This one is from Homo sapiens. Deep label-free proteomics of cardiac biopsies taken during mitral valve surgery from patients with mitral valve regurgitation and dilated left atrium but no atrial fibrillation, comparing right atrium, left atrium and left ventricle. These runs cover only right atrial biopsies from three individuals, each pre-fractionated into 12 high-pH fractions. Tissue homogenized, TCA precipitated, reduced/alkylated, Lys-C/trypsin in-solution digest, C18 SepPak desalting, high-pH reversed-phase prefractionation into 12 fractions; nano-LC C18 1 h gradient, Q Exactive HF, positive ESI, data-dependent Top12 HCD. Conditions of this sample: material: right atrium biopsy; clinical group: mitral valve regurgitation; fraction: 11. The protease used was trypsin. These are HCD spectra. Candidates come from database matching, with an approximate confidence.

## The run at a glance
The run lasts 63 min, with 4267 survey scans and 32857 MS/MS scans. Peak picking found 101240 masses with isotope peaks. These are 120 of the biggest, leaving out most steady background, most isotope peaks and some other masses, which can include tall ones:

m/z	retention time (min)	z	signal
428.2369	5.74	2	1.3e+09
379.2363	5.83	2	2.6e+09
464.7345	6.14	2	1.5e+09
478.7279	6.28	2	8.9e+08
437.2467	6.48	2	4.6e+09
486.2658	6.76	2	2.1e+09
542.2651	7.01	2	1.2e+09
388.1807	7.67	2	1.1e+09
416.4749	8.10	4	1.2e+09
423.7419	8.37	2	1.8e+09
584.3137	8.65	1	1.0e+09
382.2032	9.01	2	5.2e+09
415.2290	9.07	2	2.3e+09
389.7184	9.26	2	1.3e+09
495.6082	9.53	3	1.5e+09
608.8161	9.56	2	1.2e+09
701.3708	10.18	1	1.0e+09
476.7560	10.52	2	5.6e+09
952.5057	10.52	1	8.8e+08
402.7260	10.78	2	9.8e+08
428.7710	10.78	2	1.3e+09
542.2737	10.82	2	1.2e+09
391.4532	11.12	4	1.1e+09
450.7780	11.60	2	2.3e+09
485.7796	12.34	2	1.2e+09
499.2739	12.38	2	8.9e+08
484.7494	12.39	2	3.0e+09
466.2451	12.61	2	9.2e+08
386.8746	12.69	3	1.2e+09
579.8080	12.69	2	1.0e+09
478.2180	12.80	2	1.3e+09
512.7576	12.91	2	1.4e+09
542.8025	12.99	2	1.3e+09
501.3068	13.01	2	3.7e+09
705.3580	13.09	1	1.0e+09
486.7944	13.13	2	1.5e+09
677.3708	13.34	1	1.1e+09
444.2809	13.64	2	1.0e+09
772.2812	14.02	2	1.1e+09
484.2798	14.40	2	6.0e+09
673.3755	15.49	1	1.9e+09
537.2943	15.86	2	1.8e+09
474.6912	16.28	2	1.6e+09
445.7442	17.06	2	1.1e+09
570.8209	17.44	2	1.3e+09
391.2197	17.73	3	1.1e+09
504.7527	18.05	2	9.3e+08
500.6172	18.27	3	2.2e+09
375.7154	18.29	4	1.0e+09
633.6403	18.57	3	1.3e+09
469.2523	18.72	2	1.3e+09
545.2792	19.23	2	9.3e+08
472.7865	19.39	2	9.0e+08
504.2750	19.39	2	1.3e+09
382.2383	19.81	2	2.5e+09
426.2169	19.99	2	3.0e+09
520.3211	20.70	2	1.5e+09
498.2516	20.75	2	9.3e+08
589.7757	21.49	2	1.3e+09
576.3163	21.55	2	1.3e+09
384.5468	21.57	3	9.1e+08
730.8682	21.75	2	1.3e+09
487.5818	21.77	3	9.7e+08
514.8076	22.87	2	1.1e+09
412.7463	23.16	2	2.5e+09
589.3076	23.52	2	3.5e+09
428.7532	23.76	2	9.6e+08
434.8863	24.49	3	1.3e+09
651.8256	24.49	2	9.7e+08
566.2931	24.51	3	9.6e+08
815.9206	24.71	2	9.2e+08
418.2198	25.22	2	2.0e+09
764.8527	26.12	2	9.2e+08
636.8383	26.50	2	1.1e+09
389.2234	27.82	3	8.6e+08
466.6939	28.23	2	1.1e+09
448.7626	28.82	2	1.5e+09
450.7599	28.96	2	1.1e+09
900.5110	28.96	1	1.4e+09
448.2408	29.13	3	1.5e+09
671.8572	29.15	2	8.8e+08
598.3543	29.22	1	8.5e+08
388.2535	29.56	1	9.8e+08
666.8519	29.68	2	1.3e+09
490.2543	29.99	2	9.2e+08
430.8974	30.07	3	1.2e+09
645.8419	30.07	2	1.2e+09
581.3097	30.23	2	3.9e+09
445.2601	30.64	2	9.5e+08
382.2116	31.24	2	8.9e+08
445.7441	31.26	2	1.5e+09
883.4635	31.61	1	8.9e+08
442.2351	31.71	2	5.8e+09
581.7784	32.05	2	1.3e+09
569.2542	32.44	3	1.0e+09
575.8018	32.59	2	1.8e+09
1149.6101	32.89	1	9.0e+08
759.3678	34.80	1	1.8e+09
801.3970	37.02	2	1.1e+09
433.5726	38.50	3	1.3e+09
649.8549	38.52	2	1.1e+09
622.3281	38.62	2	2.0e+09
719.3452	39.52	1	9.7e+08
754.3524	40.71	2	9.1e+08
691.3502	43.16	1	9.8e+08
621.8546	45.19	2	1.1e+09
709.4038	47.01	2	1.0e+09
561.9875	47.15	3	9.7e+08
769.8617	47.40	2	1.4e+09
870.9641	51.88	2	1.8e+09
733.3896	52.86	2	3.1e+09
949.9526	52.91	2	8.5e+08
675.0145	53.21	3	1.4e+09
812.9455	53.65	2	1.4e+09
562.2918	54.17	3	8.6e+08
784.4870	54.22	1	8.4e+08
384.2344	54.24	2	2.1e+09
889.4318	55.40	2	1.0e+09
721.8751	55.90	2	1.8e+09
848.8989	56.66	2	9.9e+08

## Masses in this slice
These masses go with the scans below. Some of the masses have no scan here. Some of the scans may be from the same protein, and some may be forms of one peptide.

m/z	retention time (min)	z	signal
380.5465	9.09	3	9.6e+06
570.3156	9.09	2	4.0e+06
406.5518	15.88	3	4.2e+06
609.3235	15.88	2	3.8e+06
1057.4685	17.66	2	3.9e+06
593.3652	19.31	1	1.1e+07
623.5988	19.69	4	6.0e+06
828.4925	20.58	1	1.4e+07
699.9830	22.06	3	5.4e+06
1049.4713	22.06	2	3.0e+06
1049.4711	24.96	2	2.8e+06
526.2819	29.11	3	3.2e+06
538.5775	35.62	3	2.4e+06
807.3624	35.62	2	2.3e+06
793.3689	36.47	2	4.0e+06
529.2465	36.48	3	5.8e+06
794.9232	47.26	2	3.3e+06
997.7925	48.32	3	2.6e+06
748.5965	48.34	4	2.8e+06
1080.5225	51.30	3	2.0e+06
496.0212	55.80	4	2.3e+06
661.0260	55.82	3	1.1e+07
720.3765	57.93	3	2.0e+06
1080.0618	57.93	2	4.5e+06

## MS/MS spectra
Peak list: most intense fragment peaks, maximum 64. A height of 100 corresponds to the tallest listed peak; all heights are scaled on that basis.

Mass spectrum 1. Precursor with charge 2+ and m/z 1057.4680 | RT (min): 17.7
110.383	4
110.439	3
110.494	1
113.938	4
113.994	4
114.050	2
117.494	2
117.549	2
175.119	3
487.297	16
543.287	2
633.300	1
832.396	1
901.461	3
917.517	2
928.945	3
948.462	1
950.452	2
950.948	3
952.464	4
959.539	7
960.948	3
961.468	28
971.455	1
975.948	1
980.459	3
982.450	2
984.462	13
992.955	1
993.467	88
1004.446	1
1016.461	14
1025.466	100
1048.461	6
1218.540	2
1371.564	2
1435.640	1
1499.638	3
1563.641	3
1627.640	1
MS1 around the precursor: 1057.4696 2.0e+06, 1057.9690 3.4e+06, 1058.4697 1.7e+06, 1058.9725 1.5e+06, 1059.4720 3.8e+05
Match: EREM(ox)VATQQEM(diox)MDAQLR
Certainty: less likely, 20%
Other possibilities: EREM(ox)VATQQEMM(diox)DAQLR, less likely, 15%
Matched peaks (top candidate):
m/z 175.119: y1
m/z 487.297: y4
m/z 960.948: y16-CH4SO²⁺
m/z 992.955: y16²⁺
m/z 1025.466: precursor-CH4SO²⁺
m/z 1048.461: precursor-H2O²⁺
m/z 1218.540: b10
m/z 1435.640: y12-H2O
m/z 1563.641: b13-CH4SO
m/z 1627.640: b13

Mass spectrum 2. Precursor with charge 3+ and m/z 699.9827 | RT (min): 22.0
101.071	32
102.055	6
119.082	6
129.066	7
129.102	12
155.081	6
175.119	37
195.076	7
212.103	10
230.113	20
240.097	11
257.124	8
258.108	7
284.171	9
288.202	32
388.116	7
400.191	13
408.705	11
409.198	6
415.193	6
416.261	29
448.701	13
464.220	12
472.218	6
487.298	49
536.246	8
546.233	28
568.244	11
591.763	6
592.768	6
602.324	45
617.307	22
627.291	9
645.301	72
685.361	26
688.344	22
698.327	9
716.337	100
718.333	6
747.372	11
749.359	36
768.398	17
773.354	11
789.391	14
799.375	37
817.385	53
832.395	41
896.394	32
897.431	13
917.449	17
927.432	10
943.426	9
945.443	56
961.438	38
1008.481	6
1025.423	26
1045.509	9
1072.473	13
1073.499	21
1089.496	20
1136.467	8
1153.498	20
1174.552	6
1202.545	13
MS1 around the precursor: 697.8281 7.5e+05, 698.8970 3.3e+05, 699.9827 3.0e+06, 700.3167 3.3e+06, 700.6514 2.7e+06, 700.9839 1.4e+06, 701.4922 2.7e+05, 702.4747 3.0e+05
Match: EREMVATQQEM(ox)M(ox)DAQLR
Certainty: almost certain, 99%
Other possibilities: -
Matched peaks:
m/z 101.071: imm. Q
m/z 102.055: a1
m/z 175.119: y1
m/z 212.103: internal-TQ-H2O
m/z 230.113: internal-TQ
m/z 240.097: internal-QE-H2O
m/z 257.124: internal-QQ
m/z 258.108: internal-QE
m/z 288.202: y2
m/z 400.191: b7-H2O²⁺
m/z 409.198: b7²⁺
m/z 415.193: b3
m/z 416.261: y3
m/z 448.701: y7²⁺
m/z 464.220: b8-H2O²⁺
m/z 487.298: y4
m/z 546.233: b4
m/z 568.244: y9-H2O²⁺
m/z 592.768: b10-H2O²⁺
m/z 602.324: y5
m/z 617.307: a5
m/z 627.291: b5-H2O
m/z 645.301: b5
m/z 685.361: y6-CH4SO
m/z 688.344: a6
m/z 698.327: b6-H2O
m/z 716.337: b6
m/z 749.359: y6
m/z 789.391: a7
m/z 799.375: b7-H2O
m/z 817.385: b7
m/z 832.395: y7-CH4SO
m/z 896.394: y7
m/z 917.449: a8
m/z 927.432: b8-H2O
m/z 945.443: b8
m/z 961.438: y8-CH4SO
m/z 1045.509: a9
m/z 1073.499: b9
m/z 1089.496: y9-CH4SO
m/z 1136.467: y9-NH3
m/z 1153.498: y9
m/z 1174.552: a10
m/z 1202.545: b10

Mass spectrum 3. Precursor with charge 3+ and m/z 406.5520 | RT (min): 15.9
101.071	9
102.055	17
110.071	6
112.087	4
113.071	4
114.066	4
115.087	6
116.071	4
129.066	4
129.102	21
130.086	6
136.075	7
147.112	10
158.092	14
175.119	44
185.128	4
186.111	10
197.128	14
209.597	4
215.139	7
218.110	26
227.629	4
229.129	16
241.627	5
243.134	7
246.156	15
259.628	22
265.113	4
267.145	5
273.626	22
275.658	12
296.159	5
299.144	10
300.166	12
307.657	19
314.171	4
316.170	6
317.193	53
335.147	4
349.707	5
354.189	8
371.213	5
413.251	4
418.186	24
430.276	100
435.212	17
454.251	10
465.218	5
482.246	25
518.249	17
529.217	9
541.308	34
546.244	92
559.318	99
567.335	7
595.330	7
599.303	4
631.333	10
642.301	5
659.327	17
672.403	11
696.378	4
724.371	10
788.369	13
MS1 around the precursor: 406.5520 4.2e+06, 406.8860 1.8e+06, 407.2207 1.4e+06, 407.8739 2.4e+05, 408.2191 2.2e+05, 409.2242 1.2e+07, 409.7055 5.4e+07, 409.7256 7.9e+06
Match: M(ox)RNQLELAAR
Certainty: almost certain, 99%
Other possibilities: -
Matched peaks:
m/z 101.071: imm. Q
m/z 102.055: imm. E
m/z 112.087: imm. R-NH3
m/z 158.092: y1-NH3
m/z 175.119: y1
m/z 185.128: internal-LA
m/z 209.597: b3²⁺
m/z 215.139: internal-LE-CO
m/z 229.129: y2-NH3
m/z 243.134: internal-LE
m/z 246.156: y2
m/z 265.113: b4-NH3²⁺
m/z 273.626: b4²⁺
m/z 296.159: internal-ELA-H2O
m/z 300.166: y3-NH3
m/z 314.171: internal-ELA
m/z 317.193: y3
m/z 354.189: b3-CH4SO
m/z 413.251: y4-NH3
m/z 418.186: b3
m/z 430.276: y4
m/z 482.246: b4-CH4SO
m/z 518.249: a4
m/z 529.217: b4-NH3
m/z 541.308: y5-H2O
m/z 546.244: b4
m/z 559.318: y5
m/z 595.330: b5-CH4SO
m/z 631.333: a5
m/z 642.301: b5-NH3
m/z 659.327: b5
m/z 672.403: y6
m/z 724.371: b6-CH4SO
m/z 788.369: b6

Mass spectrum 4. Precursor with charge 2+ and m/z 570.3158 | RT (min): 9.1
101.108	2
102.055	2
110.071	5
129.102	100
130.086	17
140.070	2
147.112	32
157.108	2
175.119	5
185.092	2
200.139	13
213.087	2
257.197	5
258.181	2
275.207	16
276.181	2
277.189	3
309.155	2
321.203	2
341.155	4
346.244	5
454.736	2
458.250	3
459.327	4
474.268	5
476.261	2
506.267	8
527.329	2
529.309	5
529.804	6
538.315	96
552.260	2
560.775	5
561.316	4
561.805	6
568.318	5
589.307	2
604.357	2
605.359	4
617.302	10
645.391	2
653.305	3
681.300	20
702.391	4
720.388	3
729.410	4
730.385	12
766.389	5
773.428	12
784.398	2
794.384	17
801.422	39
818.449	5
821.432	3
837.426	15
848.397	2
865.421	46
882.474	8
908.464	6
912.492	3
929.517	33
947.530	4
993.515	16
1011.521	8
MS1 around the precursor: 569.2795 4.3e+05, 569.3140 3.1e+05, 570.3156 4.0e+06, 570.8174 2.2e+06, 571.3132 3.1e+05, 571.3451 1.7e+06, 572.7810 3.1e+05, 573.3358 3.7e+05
Match: RFTM(ox)ELAKK
Certainty: almost certain, 99%
Other possibilities: -
Matched peaks:
m/z 101.108: imm. K
m/z 102.055: imm. E
m/z 129.102: y1-H2O
m/z 130.086: y1-NH3
m/z 147.112: y1
m/z 257.197: y2-H2O
m/z 258.181: y2-NH3
m/z 275.207: y2
m/z 276.181: a2
m/z 341.155: b5²⁺
m/z 346.244: y3
m/z 459.327: y4
m/z 538.315: precursor-CH4SO²⁺
m/z 552.260: b4
m/z 561.805: precursor-NH3²⁺
m/z 617.302: b5-CH4SO
m/z 653.305: a5
m/z 681.300: b5
m/z 730.385: b6-CH4SO
m/z 766.389: a6
m/z 794.384: b6
m/z 801.422: b7-CH4SO
m/z 818.449: y7-H2O
m/z 837.426: a7
m/z 848.397: b7-NH3
m/z 865.421: b7
m/z 929.517: b8-CH4SO
m/z 993.515: b8

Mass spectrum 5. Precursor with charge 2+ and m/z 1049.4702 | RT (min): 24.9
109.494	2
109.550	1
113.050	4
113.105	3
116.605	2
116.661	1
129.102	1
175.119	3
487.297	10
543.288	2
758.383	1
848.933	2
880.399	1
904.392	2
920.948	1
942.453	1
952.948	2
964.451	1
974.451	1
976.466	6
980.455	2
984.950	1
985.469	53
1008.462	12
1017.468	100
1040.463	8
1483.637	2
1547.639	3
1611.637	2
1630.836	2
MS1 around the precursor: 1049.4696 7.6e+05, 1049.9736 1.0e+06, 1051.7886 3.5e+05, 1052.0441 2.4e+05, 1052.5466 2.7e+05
Match: EREM(ox)VATQQEM(ox)MDAQLR
Certainty: about even, 45%
Other possibilities: EREM(ox)VATQQEMM(ox)DAQLR, about even, 40%
Matched peaks (top candidate):
m/z 175.119: y1
m/z 487.297: y4
m/z 880.399: y7
m/z 952.948: y16-CH4SO²⁺
m/z 984.950: y16²⁺
m/z 1017.468: precursor-CH4SO²⁺
m/z 1040.463: precursor-H2O²⁺
m/z 1547.639: b13-CH4SO
m/z 1611.637: b13

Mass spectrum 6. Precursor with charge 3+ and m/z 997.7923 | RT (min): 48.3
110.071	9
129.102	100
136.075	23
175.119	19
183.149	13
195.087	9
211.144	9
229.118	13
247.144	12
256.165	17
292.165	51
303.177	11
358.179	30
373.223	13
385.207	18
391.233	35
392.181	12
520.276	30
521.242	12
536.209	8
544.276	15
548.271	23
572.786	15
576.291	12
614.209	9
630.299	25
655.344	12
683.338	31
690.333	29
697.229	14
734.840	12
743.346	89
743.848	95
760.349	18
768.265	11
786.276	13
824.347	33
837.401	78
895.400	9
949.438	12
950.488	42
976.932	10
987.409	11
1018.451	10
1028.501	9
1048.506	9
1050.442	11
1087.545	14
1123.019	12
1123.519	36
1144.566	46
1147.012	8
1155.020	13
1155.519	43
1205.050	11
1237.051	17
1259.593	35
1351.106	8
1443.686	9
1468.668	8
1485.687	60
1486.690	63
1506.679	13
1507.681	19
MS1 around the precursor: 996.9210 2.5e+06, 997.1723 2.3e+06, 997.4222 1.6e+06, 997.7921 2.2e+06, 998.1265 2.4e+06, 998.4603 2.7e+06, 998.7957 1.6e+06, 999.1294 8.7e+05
Match: YKVEYPIM(ox)YSTDPEN(deam)GHIFNC(cam)IQR
Certainty: almost certain, 98%
Other possibilities: -
Matched peaks:
m/z 110.071: imm. H
m/z 136.075: imm. Y
m/z 175.119: y1
m/z 183.149: internal-PI-CO
m/z 195.087: internal-GH
m/z 211.144: internal-PI
m/z 229.118: internal-VE
m/z 292.165: b2
m/z 303.177: y2
m/z 358.179: internal-PIM(ox)
m/z 373.223: b3-H2O
m/z 391.233: b3
m/z 392.181: internal-VEY
m/z 520.276: b4
m/z 521.242: internal-YPIM(ox)
m/z 536.209: internal-PEN(deam)GH
m/z 544.276: y8²⁺
m/z 572.786: y9²⁺
m/z 576.291: y4
m/z 630.299: y10²⁺
m/z 655.344: a5
m/z 683.338: b5
m/z 690.333: y5
m/z 734.840: y12-NH3²⁺
m/z 743.346: y12²⁺
m/z 743.848: y12²⁺+i
m/z 837.401: y6
m/z 950.488: y7
m/z 1087.545: y8
m/z 1123.019: y19-CH4SO²⁺
m/z 1144.566: y9
m/z 1155.020: y19²⁺
m/z 1259.593: y10
m/z 1468.668: y12-NH3
m/z 1485.687: y12
m/z 1486.690: y12+i
m/z 1506.679: b12
m/z 1507.681: b12+i

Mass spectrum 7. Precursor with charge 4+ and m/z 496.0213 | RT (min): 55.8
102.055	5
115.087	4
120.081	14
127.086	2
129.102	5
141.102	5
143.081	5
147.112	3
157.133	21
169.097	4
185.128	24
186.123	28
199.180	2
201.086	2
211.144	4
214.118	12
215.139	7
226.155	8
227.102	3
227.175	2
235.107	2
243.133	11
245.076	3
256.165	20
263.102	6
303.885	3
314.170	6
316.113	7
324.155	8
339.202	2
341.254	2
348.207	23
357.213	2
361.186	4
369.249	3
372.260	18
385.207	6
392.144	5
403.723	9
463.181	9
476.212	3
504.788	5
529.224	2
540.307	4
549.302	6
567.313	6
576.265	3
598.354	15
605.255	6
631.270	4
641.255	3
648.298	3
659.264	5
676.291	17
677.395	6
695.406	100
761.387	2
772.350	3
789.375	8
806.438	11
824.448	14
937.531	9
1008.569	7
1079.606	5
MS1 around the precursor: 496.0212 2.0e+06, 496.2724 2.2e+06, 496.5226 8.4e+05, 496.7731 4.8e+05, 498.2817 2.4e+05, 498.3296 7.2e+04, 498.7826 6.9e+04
Match: NVFDEAILAALEPPEPKK
Certainty: almost certain, 99%
Other possibilities: -
Matched peaks:
m/z 102.055: imm. E
m/z 115.087: internal-AA-CO
m/z 120.081: imm. F
m/z 129.102: y1-H2O
m/z 143.081: internal-AA
m/z 147.112: y1
m/z 157.133: internal-AI-CO
m/z 185.128: internal-AI
m/z 186.123: a2
m/z 199.180: internal-IL-CO
m/z 201.086: internal-EA
m/z 214.118: b2
m/z 215.139: internal-LE-CO
m/z 226.155: internal-PK
m/z 227.102: internal-EP
m/z 227.175: internal-IL
m/z 235.107: internal-FD-CO
m/z 243.133: internal-LE
m/z 245.076: internal-DE
m/z 256.165: internal-LAA
m/z 263.102: internal-FD
m/z 314.170: internal-EAI
m/z 316.113: internal-DEA
m/z 324.155: internal-EPP
m/z 339.202: y6-H2O²⁺
m/z 348.207: y6²⁺
m/z 361.186: b3
m/z 369.249: internal-AILA
m/z 372.260: y3
m/z 385.207: internal-AALE
m/z 392.144: internal-FDE
m/z 403.723: y7-H2O²⁺
m/z 463.181: internal-FDEA
m/z 476.212: b4
m/z 504.788: y9²⁺
m/z 540.307: y10²⁺
m/z 549.302: internal-PPEPK
m/z 598.354: y5
m/z 605.255: b5
m/z 648.298: a6
m/z 659.264: b6-NH3
m/z 676.291: b6
m/z 677.395: y6-H2O
m/z 695.406: y6
m/z 772.350: b7-NH3
m/z 789.375: b7
m/z 806.438: y7-H2O
m/z 824.448: y7
m/z 937.531: y8
m/z 1008.569: y9
m/z 1079.606: y10

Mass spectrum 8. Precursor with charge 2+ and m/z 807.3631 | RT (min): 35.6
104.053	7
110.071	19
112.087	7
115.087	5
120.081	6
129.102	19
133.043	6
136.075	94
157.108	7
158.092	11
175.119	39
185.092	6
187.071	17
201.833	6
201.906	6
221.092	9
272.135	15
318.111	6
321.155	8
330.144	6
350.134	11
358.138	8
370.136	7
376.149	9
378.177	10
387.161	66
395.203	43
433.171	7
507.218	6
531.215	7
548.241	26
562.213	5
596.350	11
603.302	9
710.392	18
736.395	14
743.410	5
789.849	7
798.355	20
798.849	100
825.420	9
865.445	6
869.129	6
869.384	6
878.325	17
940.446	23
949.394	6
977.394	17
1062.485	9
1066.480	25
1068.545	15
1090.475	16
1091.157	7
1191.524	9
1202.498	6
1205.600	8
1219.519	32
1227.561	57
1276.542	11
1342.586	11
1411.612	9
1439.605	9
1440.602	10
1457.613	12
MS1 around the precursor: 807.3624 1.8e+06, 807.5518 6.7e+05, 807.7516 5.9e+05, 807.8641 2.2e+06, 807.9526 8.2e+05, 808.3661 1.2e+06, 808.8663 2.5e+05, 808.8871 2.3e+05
Match: RDDGSW(diox)EVIEGYR
Certainty: highly likely, 90%
Other possibilities: -
Matched peaks:
m/z 112.087: imm. R-NH3
m/z 136.075: imm. Y
m/z 157.108: y1-H2O
m/z 158.092: y1-NH3
m/z 175.119: y1
m/z 187.071: internal-EG
m/z 221.092: internal-GY
m/z 272.135: b2
m/z 321.155: y2-NH3
m/z 350.134: internal-EGY
m/z 370.136: b3-NH3
m/z 378.177: y3-NH3
m/z 387.161: b3
m/z 395.203: y3
m/z 507.218: y4-NH3
m/z 531.215: b5
m/z 736.395: y6
m/z 798.355: precursor-H2O²⁺
m/z 798.849: precursor-NH3²⁺
m/z 865.445: y7
m/z 878.325: b7
m/z 949.394: a8
m/z 977.394: b8
m/z 1062.485: a9
m/z 1066.480: y8-NH3
m/z 1090.475: b9
m/z 1191.524: a10
m/z 1202.498: b10-NH3
m/z 1219.519: b10
m/z 1227.561: y10
m/z 1276.542: b11
m/z 1342.586: y11
m/z 1411.612: a12
m/z 1439.605: b12
m/z 1440.602: b12+i
m/z 1457.613: y12

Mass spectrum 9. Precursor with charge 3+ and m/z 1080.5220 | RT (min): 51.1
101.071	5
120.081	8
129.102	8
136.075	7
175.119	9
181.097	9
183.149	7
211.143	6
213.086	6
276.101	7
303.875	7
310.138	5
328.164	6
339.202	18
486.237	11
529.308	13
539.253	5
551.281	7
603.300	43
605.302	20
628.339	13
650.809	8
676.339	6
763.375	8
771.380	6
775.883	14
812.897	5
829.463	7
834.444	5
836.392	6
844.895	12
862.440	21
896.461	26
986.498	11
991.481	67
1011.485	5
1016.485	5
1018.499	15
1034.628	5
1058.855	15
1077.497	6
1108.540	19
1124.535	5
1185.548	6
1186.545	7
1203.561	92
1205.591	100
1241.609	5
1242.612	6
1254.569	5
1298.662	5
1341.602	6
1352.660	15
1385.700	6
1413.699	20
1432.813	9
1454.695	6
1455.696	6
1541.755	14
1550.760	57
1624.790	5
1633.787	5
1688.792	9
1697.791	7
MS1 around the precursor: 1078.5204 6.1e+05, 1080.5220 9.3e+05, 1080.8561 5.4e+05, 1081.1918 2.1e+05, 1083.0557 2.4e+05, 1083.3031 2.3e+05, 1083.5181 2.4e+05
Match: RYLGDASVEPDPLQM(ox)PTFPPDYGFPERK with an M+1 precursor
Certainty: almost certain, 99%
Other possibilities: -
Matched peaks:
m/z 101.071: imm. Q
m/z 120.081: imm. F
m/z 129.102: y1-H2O
m/z 136.075: imm. Y
m/z 183.149: internal-PL-CO
m/z 211.143: internal-PL
m/z 213.086: internal-PD
m/z 276.101: internal-QM(ox)
m/z 310.138: internal-PDP
m/z 339.202: internal-PLQ
m/z 486.237: internal-PLQM(ox)
m/z 529.308: y4
m/z 551.281: internal-PDPLQ
m/z 603.300: y10²⁺
m/z 605.302: b5
m/z 650.809: b12²⁺
m/z 676.339: b6
m/z 763.375: b7
m/z 771.380: b14²⁺
m/z 775.883: y13²⁺
m/z 834.444: a8
m/z 836.392: b15-NH3²⁺
m/z 844.895: b15²⁺
m/z 862.440: b8
m/z 896.461: y7
m/z 986.498: y17-CH4SO²⁺
m/z 991.481: b9
m/z 1011.485: y8
m/z 1018.499: y17²⁺
m/z 1058.855: precursor-CH4SO³⁺
m/z 1108.540: y9
m/z 1124.535: y19²⁺
m/z 1185.548: b11-H2O
m/z 1186.545: b11-H2O+i
m/z 1203.561: b11
m/z 1205.591: y10
m/z 1352.660: y11
m/z 1385.700: a13
m/z 1413.699: b13
m/z 1541.755: b14
m/z 1550.760: y13
m/z 1624.790: b15-CH4SO
m/z 1633.787: y14-CH4SO
m/z 1688.792: b15
m/z 1697.791: y14

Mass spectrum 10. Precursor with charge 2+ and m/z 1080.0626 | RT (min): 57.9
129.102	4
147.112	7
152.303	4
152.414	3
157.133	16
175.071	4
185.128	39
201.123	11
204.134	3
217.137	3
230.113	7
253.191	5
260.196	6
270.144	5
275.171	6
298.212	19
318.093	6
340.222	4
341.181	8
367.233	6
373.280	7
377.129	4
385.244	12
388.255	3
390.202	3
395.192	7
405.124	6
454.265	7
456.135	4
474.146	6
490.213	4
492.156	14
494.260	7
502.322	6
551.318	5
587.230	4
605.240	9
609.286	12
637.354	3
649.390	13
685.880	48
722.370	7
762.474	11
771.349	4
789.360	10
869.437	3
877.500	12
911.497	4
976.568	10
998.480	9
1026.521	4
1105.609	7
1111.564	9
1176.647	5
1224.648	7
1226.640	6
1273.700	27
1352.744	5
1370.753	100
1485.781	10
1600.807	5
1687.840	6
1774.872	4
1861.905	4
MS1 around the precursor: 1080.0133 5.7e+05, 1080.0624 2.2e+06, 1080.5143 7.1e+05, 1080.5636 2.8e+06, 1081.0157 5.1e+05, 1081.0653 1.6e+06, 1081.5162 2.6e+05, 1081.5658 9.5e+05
Match: ALLSSSDDPPAEVDIFELLK
Certainty: almost certain, 99%
Other possibilities: -
Matched peaks:
m/z 129.102: y1-H2O
m/z 147.112: y1
m/z 157.133: a2
m/z 175.071: internal-SS
m/z 185.128: b2
m/z 201.123: internal-LS
m/z 260.196: y2
m/z 298.212: b3
m/z 318.093: internal-SDD
m/z 367.233: b4-H2O
m/z 373.280: y3
m/z 377.129: internal-SSSD
m/z 385.244: b4
m/z 390.202: internal-IFE
m/z 395.192: internal-PPAE
m/z 405.124: internal-SSDD
m/z 454.265: b5-H2O
m/z 494.260: internal-PPAEV
m/z 502.322: y4
m/z 609.286: internal-PPAEVD
m/z 637.354: y11²⁺
m/z 649.390: y5
m/z 685.880: y12²⁺
m/z 762.474: y6
m/z 771.349: b8-H2O
m/z 789.360: b8
m/z 877.500: y7
m/z 976.568: y8
m/z 1105.609: y9
m/z 1176.647: y10
m/z 1273.700: y11
m/z 1352.744: y12-H2O
m/z 1370.753: y12
m/z 1485.781: y13
m/z 1600.807: y14
m/z 1687.840: y15
m/z 1774.872: y16
m/z 1861.905: y17
Probably mixed in: IMNGEADAMSLDGGFVYIAGK (2+, m/z 1080.01): y2 204.134, y3 275.171, y4 388.255, y5 551.318, y9 911.497, y10 1026.521, y12 1226.640

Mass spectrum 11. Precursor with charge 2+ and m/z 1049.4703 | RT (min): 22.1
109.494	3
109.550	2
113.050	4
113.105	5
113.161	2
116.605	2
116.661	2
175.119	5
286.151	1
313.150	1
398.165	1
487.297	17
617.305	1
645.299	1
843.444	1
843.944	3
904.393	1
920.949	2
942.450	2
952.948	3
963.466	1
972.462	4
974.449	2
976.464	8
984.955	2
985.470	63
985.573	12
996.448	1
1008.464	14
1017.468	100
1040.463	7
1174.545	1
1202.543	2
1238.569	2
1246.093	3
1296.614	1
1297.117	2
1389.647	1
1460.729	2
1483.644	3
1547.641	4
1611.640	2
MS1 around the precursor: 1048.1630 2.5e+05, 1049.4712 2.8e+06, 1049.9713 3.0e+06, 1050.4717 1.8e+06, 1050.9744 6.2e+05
Same neutral mass as scan 2, in a different charge state and at about the same time. Recurring here: scan 2's b5, b10, y1 and y4.
Match: EREMVATQQEM(ox)M(ox)DAQLR
Certainty: highly likely, 90%
Other possibilities: -
Matched peaks:
m/z 175.119: y1
m/z 286.151: b2
m/z 398.165: b3-NH3
m/z 487.297: y4
m/z 617.305: a5
m/z 645.299: b5
m/z 952.948: y16-CH4SO²⁺
m/z 984.955: y16²⁺
m/z 1017.468: precursor-CH4SO²⁺
m/z 1040.463: precursor-H2O²⁺
m/z 1174.545: a10
m/z 1202.543: b10
m/z 1389.647: y12-CH4SO
m/z 1547.641: b13-CH4SO
m/z 1611.640: b13

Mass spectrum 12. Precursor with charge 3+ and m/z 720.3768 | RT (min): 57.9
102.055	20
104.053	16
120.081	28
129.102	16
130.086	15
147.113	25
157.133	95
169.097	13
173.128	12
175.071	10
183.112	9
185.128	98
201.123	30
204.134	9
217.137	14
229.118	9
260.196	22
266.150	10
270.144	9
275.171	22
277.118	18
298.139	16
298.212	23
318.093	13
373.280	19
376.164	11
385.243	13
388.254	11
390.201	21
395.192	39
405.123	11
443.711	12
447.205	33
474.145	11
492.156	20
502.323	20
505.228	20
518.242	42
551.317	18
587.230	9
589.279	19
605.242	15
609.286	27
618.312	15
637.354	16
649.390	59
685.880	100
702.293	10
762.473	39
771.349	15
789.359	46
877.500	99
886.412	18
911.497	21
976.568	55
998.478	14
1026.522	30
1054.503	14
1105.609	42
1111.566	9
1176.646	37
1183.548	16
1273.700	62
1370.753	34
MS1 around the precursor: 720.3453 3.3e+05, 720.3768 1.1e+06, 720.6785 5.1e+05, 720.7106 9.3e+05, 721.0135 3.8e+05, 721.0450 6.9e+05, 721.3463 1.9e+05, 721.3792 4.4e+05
The same neutral mass as scan 10, at another charge and at about the same time. Recurring here: scan 10's y7, y8, y9, y10, y11, y11²⁺, y12 and y12²⁺.
Match: ALLSSSDDPPAEVDIFELLK
Certainty: almost certain, 99%
Other possibilities: -
Matched peaks:
m/z 102.055: imm. E
m/z 120.081: imm. F
m/z 129.102: y1-H2O
m/z 130.086: y1-NH3
m/z 147.113: y1
m/z 157.133: a2
m/z 169.097: internal-PA
m/z 173.128: internal-LS-CO
m/z 175.071: internal-SS
m/z 183.112: internal-LS-H2O
m/z 185.128: b2
m/z 201.123: internal-LS
m/z 229.118: internal-EV
m/z 260.196: y2
m/z 266.150: internal-PPA
m/z 277.118: internal-FE
m/z 298.139: internal-PAE
m/z 298.212: b3
m/z 318.093: internal-SDD
m/z 373.280: y3
m/z 385.243: b4
m/z 390.201: internal-IFE
m/z 395.192: internal-PPAE
m/z 405.123: internal-SSDD
m/z 502.323: y4
m/z 505.228: internal-DIFE
m/z 609.286: internal-PPAEVD
m/z 637.354: y11²⁺
m/z 649.390: y5
m/z 685.880: y12²⁺
m/z 762.473: y6
m/z 771.349: b8-H2O
m/z 789.359: b8
m/z 877.500: y7
m/z 886.412: b9
m/z 976.568: y8
m/z 1054.503: b11
m/z 1105.609: y9
m/z 1176.646: y10
m/z 1183.548: b12
m/z 1273.700: y11
m/z 1370.753: y12
Probably mixed in: IMNGEADAMSLDGGFVYIAGK (3+, m/z 720.34): y2 204.134, y3 275.171, y4 388.254, y5 551.317, y9 911.497, y10 1026.522

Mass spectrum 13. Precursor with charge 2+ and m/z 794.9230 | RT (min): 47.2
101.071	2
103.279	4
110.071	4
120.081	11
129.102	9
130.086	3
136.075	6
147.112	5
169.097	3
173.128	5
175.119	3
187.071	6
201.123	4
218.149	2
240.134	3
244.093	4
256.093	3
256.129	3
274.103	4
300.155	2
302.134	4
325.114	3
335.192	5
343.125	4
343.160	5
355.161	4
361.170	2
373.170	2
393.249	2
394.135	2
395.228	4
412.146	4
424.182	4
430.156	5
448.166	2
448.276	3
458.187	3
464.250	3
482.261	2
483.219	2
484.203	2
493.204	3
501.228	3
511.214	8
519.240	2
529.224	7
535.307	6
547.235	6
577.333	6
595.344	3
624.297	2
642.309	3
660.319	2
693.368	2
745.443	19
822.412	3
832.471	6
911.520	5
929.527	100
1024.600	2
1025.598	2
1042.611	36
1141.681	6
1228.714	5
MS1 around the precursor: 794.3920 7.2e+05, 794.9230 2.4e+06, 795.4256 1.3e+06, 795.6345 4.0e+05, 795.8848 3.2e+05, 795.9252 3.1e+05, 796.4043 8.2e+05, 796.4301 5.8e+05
Match: ADSSSVLPSPLSISTK
Certainty: almost certain, 99%
Other possibilities: -
Matched peaks:
m/z 129.102: y1-H2O
m/z 130.086: y1-NH3
m/z 147.112: y1
m/z 173.128: internal-LS-CO
m/z 187.071: b2
m/z 201.123: internal-LS
m/z 256.093: b3-H2O
m/z 274.103: b3
m/z 335.192: y3
m/z 343.125: b4-H2O
m/z 361.170: internal-SSSV
m/z 395.228: internal-LPSP
m/z 430.156: b5-H2O
m/z 448.166: b5
m/z 448.276: y4
m/z 482.261: internal-PSPLS
m/z 519.240: a6
m/z 529.224: b6-H2O
m/z 535.307: y5
m/z 547.235: b6
m/z 595.344: internal-PSPLSI
m/z 642.309: b7-H2O
m/z 660.319: b7
m/z 745.443: y7
m/z 832.471: y8
m/z 911.520: y9-H2O
m/z 929.527: y9
m/z 1024.600: y10-H2O
m/z 1025.598: y10-H2O+i
m/z 1042.611: y10
m/z 1141.681: y11
m/z 1228.714: y12

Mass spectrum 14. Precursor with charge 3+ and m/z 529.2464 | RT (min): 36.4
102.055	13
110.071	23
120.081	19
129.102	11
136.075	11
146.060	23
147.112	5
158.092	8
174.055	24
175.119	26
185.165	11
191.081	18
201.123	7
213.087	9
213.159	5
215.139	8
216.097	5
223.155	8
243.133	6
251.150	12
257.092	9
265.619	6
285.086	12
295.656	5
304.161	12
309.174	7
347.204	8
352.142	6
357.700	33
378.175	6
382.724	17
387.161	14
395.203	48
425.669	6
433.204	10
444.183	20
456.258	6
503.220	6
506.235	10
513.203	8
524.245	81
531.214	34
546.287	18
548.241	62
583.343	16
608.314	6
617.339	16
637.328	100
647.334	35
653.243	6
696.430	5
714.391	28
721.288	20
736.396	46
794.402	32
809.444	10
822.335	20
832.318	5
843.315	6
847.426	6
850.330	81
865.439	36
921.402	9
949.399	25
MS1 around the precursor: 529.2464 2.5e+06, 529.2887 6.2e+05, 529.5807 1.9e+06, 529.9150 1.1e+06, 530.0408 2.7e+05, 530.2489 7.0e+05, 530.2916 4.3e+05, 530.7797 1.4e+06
Relative to scan 8, this peptide measures about 27.99 Da lighter. Recurring here: that scan's b3, b5, y1, y3, y6 and y7. Shifted by that mass: that scan's b7 to 850.330, b8 to 949.399.
Match: RDDGSW(kyn)EVIEGYR
Certainty: highly likely, 90%
Other possibilities: -
Matched peaks:
m/z 102.055: imm. E
m/z 136.075: imm. Y
m/z 158.092: y1-NH3
m/z 175.119: y1
m/z 185.165: internal-VI-CO
m/z 213.159: internal-VI
m/z 215.139: internal-IE-CO
m/z 243.133: internal-IE
m/z 352.142: b6-H2O²⁺
m/z 378.175: y3-NH3
m/z 387.161: b3
m/z 395.203: y3
m/z 425.669: b7²⁺
m/z 444.183: b4
m/z 503.220: a5
m/z 506.235: y4-H2O
m/z 513.203: b5-H2O
m/z 524.245: y4
m/z 531.214: b5
m/z 637.328: y5
m/z 721.288: b6
m/z 736.396: y6
m/z 822.335: a7
m/z 832.318: b7-H2O
m/z 847.426: y7-H2O
m/z 850.330: b7
m/z 865.439: y7
m/z 921.402: a8
m/z 949.399: b8

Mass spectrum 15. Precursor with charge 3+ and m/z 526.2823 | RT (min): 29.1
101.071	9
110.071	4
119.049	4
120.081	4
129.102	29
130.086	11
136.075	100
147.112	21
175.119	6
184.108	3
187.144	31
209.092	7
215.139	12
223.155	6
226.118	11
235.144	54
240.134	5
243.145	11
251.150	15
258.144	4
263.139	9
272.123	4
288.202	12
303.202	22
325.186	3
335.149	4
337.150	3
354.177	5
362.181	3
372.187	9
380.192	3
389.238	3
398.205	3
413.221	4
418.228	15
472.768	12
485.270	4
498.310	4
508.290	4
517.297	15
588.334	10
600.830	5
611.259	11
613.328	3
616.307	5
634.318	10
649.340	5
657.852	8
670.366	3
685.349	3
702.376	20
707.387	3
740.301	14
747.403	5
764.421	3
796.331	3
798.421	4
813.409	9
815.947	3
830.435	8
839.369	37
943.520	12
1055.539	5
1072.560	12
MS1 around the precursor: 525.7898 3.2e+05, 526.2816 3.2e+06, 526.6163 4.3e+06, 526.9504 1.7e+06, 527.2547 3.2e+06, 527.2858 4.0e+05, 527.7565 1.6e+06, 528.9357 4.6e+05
Match: YVNKEIQNAVN(deam)GVK
Certainty: almost certain, 99%
Other possibilities: -
Matched peaks:
m/z 101.071: imm. Q
m/z 129.102: y1-H2O
m/z 130.086: y1-NH3
m/z 136.075: imm. Y
m/z 147.112: y1
m/z 235.144: a2
m/z 240.134: internal-KE-H2O
m/z 243.145: internal-NK
m/z 258.144: internal-KE
m/z 263.139: b2
m/z 272.123: internal-VN(deam)G
m/z 303.202: y3
m/z 354.177: internal-NKE-H2O
m/z 372.187: internal-NKE
m/z 418.228: y4
m/z 485.270: internal-NKEI
m/z 517.297: y5
m/z 588.334: y6
m/z 600.830: y11²⁺
m/z 616.307: b5-H2O
m/z 634.318: b5
m/z 649.340: y12-NH3²⁺
m/z 657.852: y12²⁺
m/z 685.349: y7-NH3
m/z 702.376: y7
m/z 707.387: y13²⁺
m/z 747.403: b6
m/z 813.409: y8-NH3
m/z 830.435: y8
m/z 943.520: y9
m/z 1055.539: y10-NH3
m/z 1072.560: y10

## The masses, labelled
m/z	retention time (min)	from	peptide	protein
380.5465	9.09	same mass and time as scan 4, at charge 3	RFTM(ox)ELAKK	GLUD1 (or a close relative)
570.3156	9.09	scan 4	RFTM(ox)ELAKK	GLUD1 (or a close relative)
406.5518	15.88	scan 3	M(ox)RNQLELAAR	OXA1L
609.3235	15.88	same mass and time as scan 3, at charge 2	M(ox)RNQLELAAR	OXA1L
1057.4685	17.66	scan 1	EREM(ox)VATQQEM(diox)MDAQLR (only a guess)	NDUFB7, if the peptide is right
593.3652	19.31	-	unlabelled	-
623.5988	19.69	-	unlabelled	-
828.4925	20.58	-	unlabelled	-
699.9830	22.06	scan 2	EREMVATQQEM(ox)M(ox)DAQLR	NDUFB7
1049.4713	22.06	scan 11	EREMVATQQEM(ox)M(ox)DAQLR	NDUFB7
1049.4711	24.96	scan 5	EREM(ox)VATQQEM(ox)MDAQLR (site uncertain)	NDUFB7
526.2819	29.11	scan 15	YVNKEIQNAVN(deam)GVK	CLU
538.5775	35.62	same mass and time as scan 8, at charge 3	RDDGSW(diox)EVIEGYR	GLUD1 (or a close relative)
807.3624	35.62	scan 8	RDDGSW(diox)EVIEGYR	GLUD1 (or a close relative)
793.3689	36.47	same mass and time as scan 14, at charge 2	RDDGSW(kyn)EVIEGYR	GLUD1 (or a close relative)
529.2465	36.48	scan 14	RDDGSW(kyn)EVIEGYR	GLUD1 (or a close relative)
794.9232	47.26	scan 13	ADSSSVLPSPLSISTK	TBC1D9B
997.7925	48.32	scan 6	YKVEYPIM(ox)YSTDPEN(deam)GHIFNC(cam)IQR	MGST3
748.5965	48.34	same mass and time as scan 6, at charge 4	YKVEYPIM(ox)YSTDPEN(deam)GHIFNC(cam)IQR	MGST3
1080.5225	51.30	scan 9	RYLGDASVEPDPLQM(ox)PTFPPDYGFPERK with an M+1 precursor	NDUFB7
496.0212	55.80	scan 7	NVFDEAILAALEPPEPKK	CDC42
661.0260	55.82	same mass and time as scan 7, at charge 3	NVFDEAILAALEPPEPKK	CDC42
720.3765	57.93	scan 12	ALLSSSDDPPAEVDIFELLK	TBC1D9B
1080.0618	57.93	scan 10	ALLSSSDDPPAEVDIFELLK	TBC1D9B

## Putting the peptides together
- Scans 2, 5, 9 and 11: 2 peptides of NADH dehydrogenase [ubiquinone] 1 beta subcomplex subunit 7 (NDUFB7, P17568). These scans cover residues 8-52 of its 137 residues. Scan 1 may belong here too.
- Scans 4, 8 and 14: 2 peptides of Glutamate dehydrogenase 1, mitochondrial (GLUD1, P00367). These scans cover residues 124-136 and 204-212 of its 558 residues. Each could also come from a close relative.
- Scans 10, 12 and 13: 2 peptides of TBC1 domain family member 9B (TBC1D9B, Q66K14). These scans cover residues 355-370 and 749-768 of its 1250 residues.